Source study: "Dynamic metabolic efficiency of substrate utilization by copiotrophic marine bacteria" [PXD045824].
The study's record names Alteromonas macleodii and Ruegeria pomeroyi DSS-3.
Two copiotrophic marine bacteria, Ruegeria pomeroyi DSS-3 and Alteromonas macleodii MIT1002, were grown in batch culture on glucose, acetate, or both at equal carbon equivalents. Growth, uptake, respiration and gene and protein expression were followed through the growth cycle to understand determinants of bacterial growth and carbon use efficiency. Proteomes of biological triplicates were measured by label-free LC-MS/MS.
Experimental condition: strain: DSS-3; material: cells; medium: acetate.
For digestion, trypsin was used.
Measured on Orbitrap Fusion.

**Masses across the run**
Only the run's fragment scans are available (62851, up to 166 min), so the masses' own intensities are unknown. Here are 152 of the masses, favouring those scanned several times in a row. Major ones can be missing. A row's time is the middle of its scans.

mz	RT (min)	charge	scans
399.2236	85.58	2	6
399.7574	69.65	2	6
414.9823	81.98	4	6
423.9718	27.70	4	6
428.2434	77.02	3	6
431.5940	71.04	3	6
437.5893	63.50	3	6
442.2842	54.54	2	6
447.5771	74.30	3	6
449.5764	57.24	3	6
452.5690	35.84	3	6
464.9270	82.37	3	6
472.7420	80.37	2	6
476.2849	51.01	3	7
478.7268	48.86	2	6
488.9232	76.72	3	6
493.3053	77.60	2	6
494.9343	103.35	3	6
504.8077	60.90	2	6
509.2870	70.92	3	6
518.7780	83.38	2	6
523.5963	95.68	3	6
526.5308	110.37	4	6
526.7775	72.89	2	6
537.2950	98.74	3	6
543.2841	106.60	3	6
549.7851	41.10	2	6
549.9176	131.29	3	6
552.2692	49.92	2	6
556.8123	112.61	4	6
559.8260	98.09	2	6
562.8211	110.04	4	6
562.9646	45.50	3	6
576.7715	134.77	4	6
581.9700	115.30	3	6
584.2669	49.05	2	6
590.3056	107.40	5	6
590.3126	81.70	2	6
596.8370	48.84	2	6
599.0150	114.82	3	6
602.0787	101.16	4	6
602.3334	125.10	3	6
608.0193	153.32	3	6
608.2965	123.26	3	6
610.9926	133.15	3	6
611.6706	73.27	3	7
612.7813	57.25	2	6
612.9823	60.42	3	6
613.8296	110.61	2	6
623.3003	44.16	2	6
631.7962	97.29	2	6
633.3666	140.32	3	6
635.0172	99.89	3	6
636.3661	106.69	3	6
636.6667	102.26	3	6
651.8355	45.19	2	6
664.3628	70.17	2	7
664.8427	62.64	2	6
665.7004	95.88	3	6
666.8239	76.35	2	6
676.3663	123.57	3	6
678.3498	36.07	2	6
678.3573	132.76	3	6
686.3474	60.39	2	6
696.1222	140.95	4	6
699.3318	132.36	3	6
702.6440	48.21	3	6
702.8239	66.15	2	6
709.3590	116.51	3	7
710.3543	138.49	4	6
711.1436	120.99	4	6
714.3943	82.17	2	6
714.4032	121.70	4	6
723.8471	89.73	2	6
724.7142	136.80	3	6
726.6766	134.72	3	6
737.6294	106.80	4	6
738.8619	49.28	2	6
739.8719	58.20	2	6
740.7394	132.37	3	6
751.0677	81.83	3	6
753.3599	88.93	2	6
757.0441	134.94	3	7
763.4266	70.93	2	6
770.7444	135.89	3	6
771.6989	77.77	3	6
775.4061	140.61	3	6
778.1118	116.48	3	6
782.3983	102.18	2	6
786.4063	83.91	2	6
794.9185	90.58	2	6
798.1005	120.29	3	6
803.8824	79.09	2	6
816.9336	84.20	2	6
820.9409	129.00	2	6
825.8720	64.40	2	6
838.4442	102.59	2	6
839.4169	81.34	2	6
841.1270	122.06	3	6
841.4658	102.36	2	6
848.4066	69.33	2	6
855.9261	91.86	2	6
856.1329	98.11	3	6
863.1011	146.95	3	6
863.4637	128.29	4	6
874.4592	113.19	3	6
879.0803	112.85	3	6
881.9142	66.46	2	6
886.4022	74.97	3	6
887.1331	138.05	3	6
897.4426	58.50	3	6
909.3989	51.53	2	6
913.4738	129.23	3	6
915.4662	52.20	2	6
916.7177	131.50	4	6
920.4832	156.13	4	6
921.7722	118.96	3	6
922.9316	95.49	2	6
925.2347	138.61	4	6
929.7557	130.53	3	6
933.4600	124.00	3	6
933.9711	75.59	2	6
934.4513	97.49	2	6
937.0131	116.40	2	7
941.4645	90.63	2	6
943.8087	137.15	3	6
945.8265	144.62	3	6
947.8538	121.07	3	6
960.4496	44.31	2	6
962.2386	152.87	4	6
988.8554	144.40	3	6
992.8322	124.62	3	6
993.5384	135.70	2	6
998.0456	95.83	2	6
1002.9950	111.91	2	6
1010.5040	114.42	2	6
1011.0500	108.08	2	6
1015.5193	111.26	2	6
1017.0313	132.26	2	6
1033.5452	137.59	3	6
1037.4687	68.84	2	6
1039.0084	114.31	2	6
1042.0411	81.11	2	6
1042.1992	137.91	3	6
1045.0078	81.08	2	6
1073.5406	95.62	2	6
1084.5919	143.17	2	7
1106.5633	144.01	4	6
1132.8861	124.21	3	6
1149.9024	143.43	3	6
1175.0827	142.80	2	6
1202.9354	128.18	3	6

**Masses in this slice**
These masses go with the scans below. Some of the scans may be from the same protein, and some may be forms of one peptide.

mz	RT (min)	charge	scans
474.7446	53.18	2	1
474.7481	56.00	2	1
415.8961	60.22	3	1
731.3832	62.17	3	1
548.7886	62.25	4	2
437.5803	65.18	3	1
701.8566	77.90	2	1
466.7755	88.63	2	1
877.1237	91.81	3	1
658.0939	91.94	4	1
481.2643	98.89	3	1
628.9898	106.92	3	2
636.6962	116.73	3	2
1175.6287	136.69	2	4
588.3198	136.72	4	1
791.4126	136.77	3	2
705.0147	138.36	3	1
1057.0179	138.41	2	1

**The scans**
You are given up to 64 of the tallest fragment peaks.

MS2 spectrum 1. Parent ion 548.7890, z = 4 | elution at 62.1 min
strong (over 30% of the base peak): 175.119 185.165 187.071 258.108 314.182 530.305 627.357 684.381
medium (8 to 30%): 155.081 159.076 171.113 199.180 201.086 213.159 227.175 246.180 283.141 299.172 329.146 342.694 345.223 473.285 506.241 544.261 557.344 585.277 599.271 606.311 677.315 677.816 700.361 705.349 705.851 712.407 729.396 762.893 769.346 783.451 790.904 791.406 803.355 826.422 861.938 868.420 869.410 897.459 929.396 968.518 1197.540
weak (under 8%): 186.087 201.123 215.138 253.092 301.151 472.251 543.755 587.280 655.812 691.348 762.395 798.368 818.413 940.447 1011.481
Explained peaks:
mz,ion
175.119,y(1)
345.223,y(3)
473.285,y(4)
530.305,y(5)
627.357,y(6)
314.182,y(6)++
684.381,y(7)
342.694,y(7)++
783.451,y(8)
968.518,y(10)
762.395,y(14)++
790.904,y(15)++
826.422,y(16)++
861.938,y(17)++
897.459,y(18)++
213.159,b(2)
705.349,b(14)++
185.165,a(2)
155.081,internal GP
159.076,internal GE-CO
171.113,internal IG
186.087,internal GQ
187.071,internal GE
201.086,internal EA
258.108,internal GEA
283.141,internal PGQ
299.172,internal QAV
329.146,internal GEAA
705.851,b(14)++ iso1
762.893,y(14)++ iso1
791.406,y(15)++ iso1
Leading candidate: VIGEAAAGHRFDGQVGPGQAVR, probability 0.99

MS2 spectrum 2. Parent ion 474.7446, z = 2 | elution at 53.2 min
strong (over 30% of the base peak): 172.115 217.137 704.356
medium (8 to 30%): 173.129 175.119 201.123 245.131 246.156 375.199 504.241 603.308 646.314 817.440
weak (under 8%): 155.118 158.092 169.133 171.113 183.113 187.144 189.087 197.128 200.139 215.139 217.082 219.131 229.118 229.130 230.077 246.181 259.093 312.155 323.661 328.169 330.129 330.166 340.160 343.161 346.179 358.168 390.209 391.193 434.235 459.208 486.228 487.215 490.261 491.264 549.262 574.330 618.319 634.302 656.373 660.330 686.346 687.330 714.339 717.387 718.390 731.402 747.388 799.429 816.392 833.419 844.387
Explained peaks:
mz,ion
175.119,y(1)
246.156,y(2)
375.199,y(3)
504.241,y(4)
603.308,y(5)
704.356,y(6)
817.440,y(7)
245.131,b(2)
346.179,b(3)
158.092,y(1)-NH3
229.130,y(2)-NH3
358.168,y(3)-NH3
486.228,y(4)-H2O
487.215,y(4)-NH3
686.346,y(6)-H2O
687.330,y(6)-NH3
799.429,y(7)-H2O
328.169,b(3)-H2O
217.137,a(2)
173.129,internal TV-CO
183.113,internal TV-H2O
187.144,internal IT-CO
197.128,internal IT-H2O
201.123,internal TV
215.139,internal IT
229.118,internal VE
259.093,internal EE
312.155,internal TVE-H2O
330.129,internal EEA
330.166,internal TVE
459.208,internal TVEE
Leading candidate: MITVEEAR, probability 0.99

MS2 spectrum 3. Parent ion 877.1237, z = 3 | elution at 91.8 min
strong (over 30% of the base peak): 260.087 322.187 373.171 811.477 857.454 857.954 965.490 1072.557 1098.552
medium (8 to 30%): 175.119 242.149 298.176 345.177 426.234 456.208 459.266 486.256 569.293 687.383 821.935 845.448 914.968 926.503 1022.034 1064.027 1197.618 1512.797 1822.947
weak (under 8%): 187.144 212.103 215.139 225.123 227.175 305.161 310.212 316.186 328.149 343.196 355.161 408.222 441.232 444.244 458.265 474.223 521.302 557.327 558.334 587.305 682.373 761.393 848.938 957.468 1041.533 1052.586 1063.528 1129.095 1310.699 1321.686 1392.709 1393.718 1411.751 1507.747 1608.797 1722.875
Explained peaks:
mz,ion
175.119,y(1)
322.187,y(2)
761.393,y(7)
687.383,y(12)++
821.935,y(15)++
857.454,y(16)++
914.968,y(17)++
965.490,y(18)++
1022.034,y(19)++
1072.557,y(20)++
1129.095,y(21)++
260.087,b(3)
373.171,b(4)
486.256,b(5)
587.305,b(6)
305.161,y(2)-NH3
848.938,y(16)-NH3++
355.161,b(4)-H2O
569.293,b(6)-H2O
682.373,b(7)-H2O
345.177,a(4)
187.144,internal IT-CO
215.139,internal IT
227.175,internal LI
298.176,internal TIT-H2O
316.186,internal TIT
857.954,y(16)++ iso1
Leading candidate: SGDLITITDAPGDKTNIRPAGVDFR, probability 0.99
Further peaks fit a co-eluting peptide: LQTTLVGDDPGVVLGNR (2+), giving b(2) 242.149, b(3) 343.196, b(4) 444.244, y(4) 459.266, b(5) 557.327, y(5) 558.334, y(8) 811.477, y(9) 926.503, y(10) 1041.533, y(11) 1098.552, y(12) 1197.618, y(13) 1310.699, y(14) 1411.751, y(15) 1512.797

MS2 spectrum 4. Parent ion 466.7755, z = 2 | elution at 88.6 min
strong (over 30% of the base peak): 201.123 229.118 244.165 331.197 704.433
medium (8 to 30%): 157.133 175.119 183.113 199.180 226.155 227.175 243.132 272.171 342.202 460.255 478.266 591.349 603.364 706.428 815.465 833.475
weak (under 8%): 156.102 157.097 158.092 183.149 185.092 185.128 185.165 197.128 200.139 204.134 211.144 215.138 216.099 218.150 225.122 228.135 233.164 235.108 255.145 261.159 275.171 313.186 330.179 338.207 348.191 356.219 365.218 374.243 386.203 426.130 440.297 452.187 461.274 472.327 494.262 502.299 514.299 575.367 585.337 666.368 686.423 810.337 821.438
Explained peaks:
mz,ion
244.165,y(2)
331.197,y(3)
478.266,y(4)
591.349,y(5)
704.433,y(6)
833.475,y(7)
229.118,b(2)
342.202,b(3)
226.155,y(2)-H2O
313.186,y(3)-H2O
460.255,y(4)-H2O
686.423,y(6)-H2O
815.465,y(7)-H2O
201.123,a(2)
157.097,internal SP-CO
185.092,internal SP
199.180,internal LL-CO
215.138,internal EL-CO
225.122,internal EL-H2O
227.175,internal LL
233.164,internal LF-CO
235.108,internal FS
243.132,internal EL
261.159,internal LF
330.179,internal LFS-H2O
338.207,internal ELL-H2O
348.191,internal LFS
356.219,internal ELL
374.243,internal LLF
461.274,internal LLFS
Leading candidate: VELLFSPK, probability 0.99

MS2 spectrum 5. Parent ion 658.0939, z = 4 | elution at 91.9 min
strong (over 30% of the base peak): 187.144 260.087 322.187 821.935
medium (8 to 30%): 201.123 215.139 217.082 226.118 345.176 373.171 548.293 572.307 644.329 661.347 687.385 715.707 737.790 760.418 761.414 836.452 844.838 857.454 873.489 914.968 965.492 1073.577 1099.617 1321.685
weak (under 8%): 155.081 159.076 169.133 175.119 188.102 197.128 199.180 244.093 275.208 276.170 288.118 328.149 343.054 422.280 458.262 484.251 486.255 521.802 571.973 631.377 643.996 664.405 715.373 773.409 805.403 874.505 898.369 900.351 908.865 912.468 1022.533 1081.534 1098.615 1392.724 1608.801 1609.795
Same neutral mass as scan 3, at another charge and at about the same time. Recurring here: that scan's b(5), y(1), y(2), y(12)++, y(15)++, y(16)++, y(17)++ and y(18)++.
Explained peaks:
mz,ion
175.119,y(1)
322.187,y(2)
687.385,y(12)++
773.409,y(14)++
821.935,y(15)++
548.293,y(15)+++
857.454,y(16)++
571.973,y(16)+++
914.968,y(17)++
965.492,y(18)++
643.996,y(18)+++
715.373,y(20)+++
260.087,b(3)
373.171,b(4)
486.255,b(5)
345.176,a(4)
458.262,a(5)
155.081,internal PG
187.144,internal IT-CO
197.128,internal IT-H2O
215.139,internal IT
217.082,internal TD
226.118,internal APG
288.118,internal TDA
572.307,y(16)+++ iso1
644.329,y(18)+++ iso1
715.707,y(20)+++ iso1
Leading candidate: SGDLITITDAPGDKTNIRPAGVDFR, probability 0.90

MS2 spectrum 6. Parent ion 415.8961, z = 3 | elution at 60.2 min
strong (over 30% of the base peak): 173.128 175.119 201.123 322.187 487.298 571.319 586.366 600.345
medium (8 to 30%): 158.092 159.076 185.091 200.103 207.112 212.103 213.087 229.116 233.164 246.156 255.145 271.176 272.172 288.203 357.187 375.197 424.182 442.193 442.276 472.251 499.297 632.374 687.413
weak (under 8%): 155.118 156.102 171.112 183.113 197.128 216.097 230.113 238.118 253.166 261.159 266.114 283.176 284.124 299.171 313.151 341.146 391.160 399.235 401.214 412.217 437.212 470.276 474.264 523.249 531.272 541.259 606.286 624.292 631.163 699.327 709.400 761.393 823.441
Explained peaks:
mz,ion
175.119,y(1)
288.203,y(2)
487.298,y(4)
586.366,y(5)
687.413,y(6)
158.092,y(1)-NH3
271.176,y(2)-NH3
399.235,y(3)-NH3
470.276,y(4)-NH3
499.297,y(10)-H2O++
213.087,b(2)-H2O
284.124,b(3)-H2O
341.146,b(4)-H2O
442.193,b(5)-H2O
541.259,b(6)-H2O
212.103,internal TAG-H2O
230.113,internal TAG
299.171,internal VAQ
Leading candidate: ETAGTVTVAQIR, probability 0.90

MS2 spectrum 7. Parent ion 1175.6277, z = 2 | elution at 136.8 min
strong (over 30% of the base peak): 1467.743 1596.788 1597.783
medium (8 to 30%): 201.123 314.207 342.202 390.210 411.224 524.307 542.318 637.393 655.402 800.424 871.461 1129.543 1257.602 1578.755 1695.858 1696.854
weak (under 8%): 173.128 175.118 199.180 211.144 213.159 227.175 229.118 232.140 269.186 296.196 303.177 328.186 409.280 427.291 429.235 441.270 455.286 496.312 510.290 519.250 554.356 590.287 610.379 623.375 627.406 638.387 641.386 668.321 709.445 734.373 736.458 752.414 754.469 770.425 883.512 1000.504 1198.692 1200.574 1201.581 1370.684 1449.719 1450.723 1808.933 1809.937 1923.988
Explained peaks:
mz,ion
175.118,y(1)
232.140,y(2)
303.177,y(3)
390.210,y(4)
519.250,y(5)
590.287,y(6)
800.424,y(8)
871.461,y(9)
1000.504,y(10)
1129.543,y(11)
1200.574,y(12)
1257.602,y(13)
1370.684,y(14)
1467.743,y(15)
734.373,y(15)++
1596.788,y(16)
1695.858,y(17)
1808.933,y(18)
201.123,b(2)
314.207,b(3)
427.291,b(4)
542.318,b(5)
655.402,b(6)
754.469,b(7)
883.512,b(8)
1449.719,y(15)-H2O
1450.723,y(15)-NH3
296.196,b(3)-H2O
409.280,b(4)-H2O
524.307,b(5)-H2O
637.393,b(6)-H2O
736.458,b(7)-H2O
173.128,a(2)
627.406,a(6)
199.180,internal LL-CO
211.144,internal PL
213.159,internal LV
227.175,internal LL
229.118,internal LD
328.186,internal DLV
342.202,internal LLD
411.224,internal EAPL
441.270,internal LDLV
455.286,internal LLLD
1201.581,y(12) iso1
1597.783,y(16) iso1
1696.854,y(17) iso1
1809.937,y(18) iso1
Leading candidate: SLLLDLVEPLGAEEAPLAESAGR, probability 0.99

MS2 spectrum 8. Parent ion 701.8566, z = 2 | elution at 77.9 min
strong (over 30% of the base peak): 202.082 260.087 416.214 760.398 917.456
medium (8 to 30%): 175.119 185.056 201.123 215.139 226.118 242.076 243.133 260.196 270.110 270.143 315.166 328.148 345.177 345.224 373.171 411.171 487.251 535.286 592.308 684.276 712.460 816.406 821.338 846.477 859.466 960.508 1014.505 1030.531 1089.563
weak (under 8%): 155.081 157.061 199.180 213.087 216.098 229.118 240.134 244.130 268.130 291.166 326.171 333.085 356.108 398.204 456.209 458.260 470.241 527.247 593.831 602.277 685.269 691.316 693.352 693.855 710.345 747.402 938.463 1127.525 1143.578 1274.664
Explained peaks:
mz,ion
416.214,y(4)
487.251,y(5)
602.277,y(6)
816.406,y(8)
917.456,y(9)
1030.531,y(10)
260.087,b(3)
373.171,b(4)
244.130,y(2)-H2O
398.204,y(4)-H2O
242.076,b(3)-H2O
345.177,a(4)
226.118,internal APG
270.110,internal PGD
Leading candidate: SGDLITITDAPGDK, probability 0.99
Further peaks fit a co-eluting peptide: SNIETVPAGPFSGK (2+), giving b(2) 202.082, y(3) 291.166, b(3) 315.166, y(5) 535.286, y(6) 592.308, y(8) 760.398, y(9) 859.466, y(10) 960.508, y(11) 1089.563

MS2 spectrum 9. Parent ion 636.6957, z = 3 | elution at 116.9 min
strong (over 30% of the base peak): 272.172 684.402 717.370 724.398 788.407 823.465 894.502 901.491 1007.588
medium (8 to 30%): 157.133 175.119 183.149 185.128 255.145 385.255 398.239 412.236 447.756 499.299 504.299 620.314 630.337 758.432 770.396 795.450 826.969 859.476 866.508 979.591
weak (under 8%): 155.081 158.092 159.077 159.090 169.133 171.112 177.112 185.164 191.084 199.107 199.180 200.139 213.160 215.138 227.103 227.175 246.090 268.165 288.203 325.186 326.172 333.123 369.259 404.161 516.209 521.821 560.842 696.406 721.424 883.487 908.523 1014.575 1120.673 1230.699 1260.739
Explained peaks:
mz,ion
175.119,y(1)
272.172,y(2)
385.255,y(3)
499.299,y(4)
630.337,y(5)
717.370,y(6)
788.407,y(7)
901.491,y(8)
1014.575,y(9)
213.160,b(2)
369.259,b(3)
724.398,b(6)
823.465,b(7)
412.236,b(7)++
894.502,b(8)
447.756,b(8)++
1007.588,b(9)
504.299,b(9)++
1120.673,b(10)
560.842,b(10)++
158.092,y(1)-NH3
255.145,y(2)-NH3
770.396,y(7)-H2O
883.487,y(8)-H2O
1260.739,b(12)-H2O
185.164,a(2)
696.406,a(6)
866.508,a(8)
979.591,a(9)
157.133,internal AL-CO
159.077,internal AS
171.112,internal VA
185.128,internal AL
199.107,internal PE-CO
199.180,internal LL-CO
227.103,internal PE
227.175,internal LL
246.090,internal MN
325.186,internal NIP
333.123,internal SMN
404.161,internal ASMN
Leading candidate: VLRPEEVALLASMNIPR, probability 0.95

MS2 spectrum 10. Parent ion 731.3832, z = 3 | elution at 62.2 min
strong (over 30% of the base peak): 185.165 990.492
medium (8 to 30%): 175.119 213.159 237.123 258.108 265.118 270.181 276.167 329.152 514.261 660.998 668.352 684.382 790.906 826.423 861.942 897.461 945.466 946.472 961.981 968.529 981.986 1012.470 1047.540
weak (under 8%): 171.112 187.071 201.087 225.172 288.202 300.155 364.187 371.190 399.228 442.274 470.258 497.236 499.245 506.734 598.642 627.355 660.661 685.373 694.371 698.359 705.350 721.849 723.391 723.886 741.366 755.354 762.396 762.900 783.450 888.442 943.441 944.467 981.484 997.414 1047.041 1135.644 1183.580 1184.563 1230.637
The same neutral mass as scan 1, in a different charge state and at about the same time. The peaks in common include that scan's y(7), y(8), y(10), y(14)++, y(15)++, y(16)++, y(17)++ and y(18)++.
Explained peaks:
mz,ion
175.119,y(1)
627.355,y(6)
684.382,y(7)
783.450,y(8)
968.529,y(10)
762.396,y(14)++
790.906,y(15)++
826.423,y(16)++
861.942,y(17)++
897.461,y(18)++
961.981,y(19)++
990.492,y(20)++
660.661,y(20)+++
1047.041,y(21)++
698.359,y(21)+++
213.159,b(2)
270.181,b(3)
399.228,b(4)
470.258,b(5)
705.350,b(14)++
981.484,y(20)-H2O++
981.986,y(20)-NH3++
185.165,a(2)
171.112,internal IG
187.071,internal GE
201.087,internal EA
258.108,internal GEA
300.155,internal IGE
371.190,internal IGEA
660.998,y(20)+++ iso1
762.900,y(14)++ iso1
1047.540,y(21)++ iso1
Leading candidate: VIGEAAAGHRFDGQVGPGQAVR, probability 0.99

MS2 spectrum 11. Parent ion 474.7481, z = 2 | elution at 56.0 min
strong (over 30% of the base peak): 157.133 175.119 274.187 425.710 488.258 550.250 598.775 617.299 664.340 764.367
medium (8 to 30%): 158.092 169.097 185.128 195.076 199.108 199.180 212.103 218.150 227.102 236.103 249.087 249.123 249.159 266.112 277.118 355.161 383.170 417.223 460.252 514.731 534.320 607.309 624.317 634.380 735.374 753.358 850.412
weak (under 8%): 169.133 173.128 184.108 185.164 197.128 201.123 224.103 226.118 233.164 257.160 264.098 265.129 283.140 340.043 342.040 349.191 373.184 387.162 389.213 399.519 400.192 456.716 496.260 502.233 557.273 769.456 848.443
Explained peaks:
mz,ion
175.119,y(1)
417.223,y(4)
488.258,y(5)
617.299,y(6)
764.367,y(7)
185.128,b(2)
158.092,y(1)-NH3
400.192,y(4)-NH3
157.133,a(2)
Leading candidate: ALFEANGAR, probability 0.99

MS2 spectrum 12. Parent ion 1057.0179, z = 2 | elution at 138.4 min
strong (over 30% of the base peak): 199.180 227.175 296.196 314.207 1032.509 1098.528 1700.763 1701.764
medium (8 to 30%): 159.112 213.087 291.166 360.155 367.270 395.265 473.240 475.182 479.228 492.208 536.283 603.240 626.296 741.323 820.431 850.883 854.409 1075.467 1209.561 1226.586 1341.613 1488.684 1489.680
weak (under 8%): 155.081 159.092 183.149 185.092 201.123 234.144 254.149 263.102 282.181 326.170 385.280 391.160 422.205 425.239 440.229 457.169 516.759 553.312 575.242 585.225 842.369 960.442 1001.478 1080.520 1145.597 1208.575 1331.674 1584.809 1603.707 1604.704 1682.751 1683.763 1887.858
Explained peaks:
mz,ion
234.144,y(2)
291.166,y(3)
422.205,y(4)
479.228,y(5)
626.296,y(6)
741.323,y(7)
854.409,y(8)
1001.478,y(9)
1098.528,y(10)
1226.586,y(11)
1341.613,y(12)
1488.684,y(13)
1603.707,y(14)
1700.763,y(15)
850.883,y(15)++
227.175,b(2)
314.207,b(3)
1080.520,y(10)-H2O
1208.575,y(11)-H2O
1209.561,y(11)-NH3
1682.751,y(15)-H2O
842.369,y(15)-NH3++
296.196,b(3)-H2O
395.265,b(4)-H2O
199.180,a(2)
185.092,internal PD-CO
201.123,internal LS
213.087,internal PD
263.102,internal DF
360.155,internal PDF
391.160,internal FDQ
473.240,internal PFLD
475.182,internal PDFD
603.240,internal PDFDQ
1489.680,y(13) iso1
1604.704,y(14) iso1
1683.763,y(15)-H2O iso1
1701.764,y(15) iso1
Leading candidate: LLSVPDFDQPFLDFGMGSK, probability 0.99
Further peaks fit a co-eluting peptide: GGIPIDVFYQTGPELPGVWIPDQGVPTYR (3+), giving y(4) 536.283, y(7) 820.431, y(9) 1032.509, y(10) 1145.597, y(11) 1331.674, y(14) 1584.809

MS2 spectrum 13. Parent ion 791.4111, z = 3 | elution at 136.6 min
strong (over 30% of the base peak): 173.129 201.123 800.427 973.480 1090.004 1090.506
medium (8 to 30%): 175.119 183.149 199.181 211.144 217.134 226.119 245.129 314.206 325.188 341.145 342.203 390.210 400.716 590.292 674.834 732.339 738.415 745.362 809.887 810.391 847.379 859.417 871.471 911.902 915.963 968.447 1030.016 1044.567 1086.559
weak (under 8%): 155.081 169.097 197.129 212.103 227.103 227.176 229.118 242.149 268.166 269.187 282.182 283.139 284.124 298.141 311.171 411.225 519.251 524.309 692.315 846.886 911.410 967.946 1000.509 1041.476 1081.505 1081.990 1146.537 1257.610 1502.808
Compared with scan 7, this peptide measures about 21.97 Da heavier. Recurring here: scan 7's b(3), y(1), y(4), y(5), y(6), y(8), y(9) and y(10). Moved by the same mass, divided by the ion's charge: that scan's y(15)++ to 745.362.
Explained peaks:
mz,ion
175.119,y(1)
390.210,y(4)
519.251,y(5)
590.292,y(6)
800.427,y(8)
400.716,y(8)++
871.471,y(9)
1000.509,y(10)
745.362,y(15)++
809.887,y(16)++
859.417,y(17)++
915.963,y(18)++
973.480,y(19)++
1030.016,y(20)++
1086.559,y(21)++
201.123,b(2)
314.206,b(3)
524.309,b(5)-H2O
173.129,a(2)
169.097,internal AP
183.149,internal PL-CO
199.181,internal LL-CO
211.144,internal PL
227.103,internal EP
227.176,internal LL
229.118,internal LD
242.149,internal LGA
268.166,internal PLG
282.182,internal APL
298.141,internal EAP
342.203,internal LLD
411.225,internal EAPL
810.391,y(16)++ iso1
Leading candidate: SLLLDLVEPLGAEEAPLAESAGR, carrying a sodium ion in place of a proton (+21.982 Da) at an undetermined site, probability 0.90

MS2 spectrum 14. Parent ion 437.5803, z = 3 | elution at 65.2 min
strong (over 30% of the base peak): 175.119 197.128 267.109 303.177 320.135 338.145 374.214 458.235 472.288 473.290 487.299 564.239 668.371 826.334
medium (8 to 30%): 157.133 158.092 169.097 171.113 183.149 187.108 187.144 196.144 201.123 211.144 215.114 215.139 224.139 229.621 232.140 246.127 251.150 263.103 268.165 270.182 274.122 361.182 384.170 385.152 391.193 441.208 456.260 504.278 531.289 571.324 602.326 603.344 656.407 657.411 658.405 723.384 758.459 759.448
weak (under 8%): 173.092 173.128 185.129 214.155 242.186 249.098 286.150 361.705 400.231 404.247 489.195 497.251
Explained peaks:
mz,ion
175.119,y(1)
361.182,y(3)
458.235,y(4)
229.621,y(4)++
571.324,y(5)
668.371,y(6)
158.092,y(1)-NH3
441.208,y(4)-NH3
224.139,b(2)-H2O
384.170,b(3)-H2O
385.152,b(3)-NH3
497.251,b(4)-H2O
723.384,b(6)-NH3
361.705,b(6)-H2O++
214.155,a(2)
Leading candidate: QLC(cam)LKPLPADR, probability 0.99
Further peaks fit a co-eluting peptide: HEAPEFDIAAGR (3+), giving y(2) 232.140, b(2) 267.109, y(3) 303.177, b(3) 338.145, y(4) 374.214, y(5) 487.299, b(5) 564.239, y(6) 602.326, b(7) 826.334

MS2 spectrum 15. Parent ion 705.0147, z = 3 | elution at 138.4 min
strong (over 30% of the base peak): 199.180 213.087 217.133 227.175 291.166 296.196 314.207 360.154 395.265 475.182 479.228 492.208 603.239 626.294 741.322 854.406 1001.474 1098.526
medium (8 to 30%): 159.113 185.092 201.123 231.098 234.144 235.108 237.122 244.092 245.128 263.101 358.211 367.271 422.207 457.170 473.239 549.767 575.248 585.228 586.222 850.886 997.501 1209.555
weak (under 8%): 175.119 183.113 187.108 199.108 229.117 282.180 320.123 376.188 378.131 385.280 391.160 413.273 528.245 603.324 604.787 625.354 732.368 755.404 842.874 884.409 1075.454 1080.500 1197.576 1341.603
The same neutral mass as scan 12, in a different charge state and at about the same time. Recurring here: scan 12's y(5), y(6), y(7), y(8), y(9), y(10), y(12) and y(15)++.
Explained peaks:
mz,ion
234.144,y(2)
291.166,y(3)
422.207,y(4)
479.228,y(5)
626.294,y(6)
741.322,y(7)
854.406,y(8)
1001.474,y(9)
1098.526,y(10)
549.767,y(10)++
1341.603,y(12)
850.886,y(15)++
227.175,b(2)
314.207,b(3)
413.273,b(4)
625.354,b(6)
1209.555,y(11)-NH3
604.787,y(11)-H2O++
296.196,b(3)-H2O
395.265,b(4)-H2O
997.501,b(9)-H2O
199.180,a(2)
385.280,a(4)
159.113,internal SV-CO
183.113,internal LS-H2O
185.092,internal PD-CO
187.108,internal SV
201.123,internal LS
213.087,internal PD
217.133,internal PF-CO
229.117,internal LD
235.108,internal DF-CO
244.092,internal DQ
245.128,internal PF
263.101,internal DF
320.123,internal DFG
358.211,internal PFL
360.154,internal PDF
376.188,internal FLD
378.131,internal DFD
391.160,internal FDQ
473.239,internal PFLD
475.182,internal PDFD
603.239,internal PDFDQ
Leading candidate: LLSVPDFDQPFLDFGMGSK, probability 0.99

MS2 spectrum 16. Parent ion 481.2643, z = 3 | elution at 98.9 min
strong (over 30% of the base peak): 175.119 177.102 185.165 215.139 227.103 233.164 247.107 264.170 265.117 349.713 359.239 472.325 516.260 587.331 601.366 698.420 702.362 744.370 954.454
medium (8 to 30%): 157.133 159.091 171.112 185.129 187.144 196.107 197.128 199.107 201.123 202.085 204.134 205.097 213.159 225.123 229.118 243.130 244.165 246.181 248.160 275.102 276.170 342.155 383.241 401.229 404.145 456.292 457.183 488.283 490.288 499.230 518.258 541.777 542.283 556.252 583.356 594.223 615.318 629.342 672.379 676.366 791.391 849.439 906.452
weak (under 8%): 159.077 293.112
Explained peaks:
mz,ion
175.119,y(1)
359.239,y(3)
472.325,y(4)
601.366,y(5)
698.420,y(6)
349.713,y(6)++
401.229,b(3)
201.123,b(3)++
516.260,b(4)
629.342,b(5)
744.370,b(6)
542.283,b(9)++
583.356,y(5)-H2O
499.230,b(4)-NH3
Leading candidate: RMLDLDPEIALR, probability 0.99

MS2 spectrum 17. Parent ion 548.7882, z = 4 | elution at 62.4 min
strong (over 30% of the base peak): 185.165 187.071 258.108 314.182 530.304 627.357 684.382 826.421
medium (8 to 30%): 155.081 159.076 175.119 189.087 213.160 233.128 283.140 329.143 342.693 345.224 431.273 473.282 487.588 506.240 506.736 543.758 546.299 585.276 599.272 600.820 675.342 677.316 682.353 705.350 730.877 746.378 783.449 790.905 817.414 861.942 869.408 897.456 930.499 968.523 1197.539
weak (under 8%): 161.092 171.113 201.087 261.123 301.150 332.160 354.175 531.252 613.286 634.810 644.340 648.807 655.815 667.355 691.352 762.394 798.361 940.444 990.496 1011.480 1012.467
Same precursor as scan 1 and at about the same time. Recurring here: scan 1's y(7)++, y(8), y(10), y(14)++, y(15)++, y(16)++, y(17)++ and y(18)++.
Explained peaks:
mz,ion
175.119,y(1)
345.224,y(3)
473.282,y(4)
530.304,y(5)
627.357,y(6)
314.182,y(6)++
684.382,y(7)
342.693,y(7)++
783.449,y(8)
968.523,y(10)
762.394,y(14)++
790.905,y(15)++
826.421,y(16)++
861.942,y(17)++
897.456,y(18)++
990.496,y(20)++
213.160,b(2)
705.350,b(14)++
667.355,y(7)-NH3
817.414,y(16)-H2O++
185.165,a(2)
155.081,internal GP
159.076,internal GE-CO
171.113,internal IG
187.071,internal GE
201.087,internal EA
258.108,internal GEA
283.140,internal PGQ
329.143,internal GEAA
354.175,internal PGQA
Leading candidate: VIGEAAAGHRFDGQVGPGQAVR, probability 0.99

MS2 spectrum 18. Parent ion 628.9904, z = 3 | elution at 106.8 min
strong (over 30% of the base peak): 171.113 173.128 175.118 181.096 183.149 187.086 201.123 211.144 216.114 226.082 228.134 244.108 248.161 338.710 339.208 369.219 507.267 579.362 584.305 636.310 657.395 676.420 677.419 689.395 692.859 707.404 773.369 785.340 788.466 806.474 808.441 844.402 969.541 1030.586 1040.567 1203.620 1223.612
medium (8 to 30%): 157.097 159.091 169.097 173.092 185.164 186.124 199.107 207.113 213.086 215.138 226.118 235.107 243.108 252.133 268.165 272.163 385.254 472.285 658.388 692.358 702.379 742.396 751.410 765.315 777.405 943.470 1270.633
Explained peaks:
mz,ion
707.404,y(6)
806.474,y(7)
969.541,y(8)
1040.567,y(9)
1203.620,y(10)
243.108,b(2)
689.395,y(6)-H2O
788.466,y(7)-H2O
226.082,b(2)-NH3
Leading candidate: NQGDGPIYAYVGDKLFK, probability 0.90

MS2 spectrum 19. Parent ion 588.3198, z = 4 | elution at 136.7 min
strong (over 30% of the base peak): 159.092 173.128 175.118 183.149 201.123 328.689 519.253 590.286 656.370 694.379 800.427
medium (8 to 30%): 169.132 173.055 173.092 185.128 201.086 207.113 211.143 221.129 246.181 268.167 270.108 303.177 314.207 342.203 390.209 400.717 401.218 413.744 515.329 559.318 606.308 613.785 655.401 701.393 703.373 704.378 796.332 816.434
The same neutral mass as scan 7, at another charge and at about the same time. Shared peaks include scan 7's b(3), b(6), y(1), y(3), y(4), y(5), y(6) and y(8).
Explained peaks:
mz,ion
175.118,y(1)
303.177,y(3)
390.209,y(4)
519.253,y(5)
590.286,y(6)
703.373,y(7)
800.427,y(8)
400.717,y(8)++
201.123,b(2)
314.207,b(3)
655.401,b(6)
173.128,a(2)
173.092,internal AE-CO
183.149,internal PL-CO
185.128,internal LA
201.086,internal AE
211.143,internal PL
268.167,internal PLG
342.203,internal LLD
Leading candidate: SLLLDLVEPLGAEEAPLAESAGR, probability 0.90

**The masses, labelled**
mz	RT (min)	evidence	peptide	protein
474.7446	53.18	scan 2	MITVEEAR	moaA
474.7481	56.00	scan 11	ALFEANGAR	moaA
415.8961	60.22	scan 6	ETAGTVTVAQIR	rplK
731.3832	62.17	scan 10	VIGEAAAGHRFDGQVGPGQAVR	moaA
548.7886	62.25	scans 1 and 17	VIGEAAAGHRFDGQVGPGQAVR	moaA
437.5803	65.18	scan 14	QLC(cam)LKPLPADR	Uncharacterized protein (Q5LR86)
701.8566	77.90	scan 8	SGDLITITDAPGDK	moaA
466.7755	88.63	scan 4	VELLFSPK	Uncharacterized protein (Q5LR86)
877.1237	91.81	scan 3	SGDLITITDAPGDKTNIRPAGVDFR	moaA
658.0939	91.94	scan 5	SGDLITITDAPGDKTNIRPAGVDFR	moaA
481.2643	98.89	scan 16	RMLDLDPEIALR	moaA
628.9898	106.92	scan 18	NQGDGPIYAYVGDKLFK	Uncharacterized protein (Q5LR86)
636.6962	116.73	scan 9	VLRPEEVALLASMNIPR	moaA
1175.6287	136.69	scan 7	SLLLDLVEPLGAEEAPLAESAGR	moaA
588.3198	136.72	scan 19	SLLLDLVEPLGAEEAPLAESAGR	moaA
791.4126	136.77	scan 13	SLLLDLVEPLGAEEAPLAESAGR and a sodium ion in place of a proton (+21.982 Da), position not fixed by the fragments	moaA
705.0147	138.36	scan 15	LLSVPDFDQPFLDFGMGSK	Uncharacterized protein (Q5LR86)
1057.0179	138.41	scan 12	LLSVPDFDQPFLDFGMGSK	Uncharacterized protein (Q5LR86)

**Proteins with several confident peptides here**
- Scans 1, 2, 3, 5, 7, 8, 9, 10, 11, 13, 16, 17 and 19: 8 peptides of Molybdopterin molybdenumtransferase (moaA, Q5LRH5). These scans cover residues 1-31, 69-90, 113-137, 147-163, 203-211 and 310-321 of its 389 residues.
- Scans 4, 12, 14, 15 and 18: 4 peptides of Uncharacterized protein (SPO2243, Q5LR86). These scans cover residues 58-68, 83-101, 189-205 and 456-463 of its 524 residues.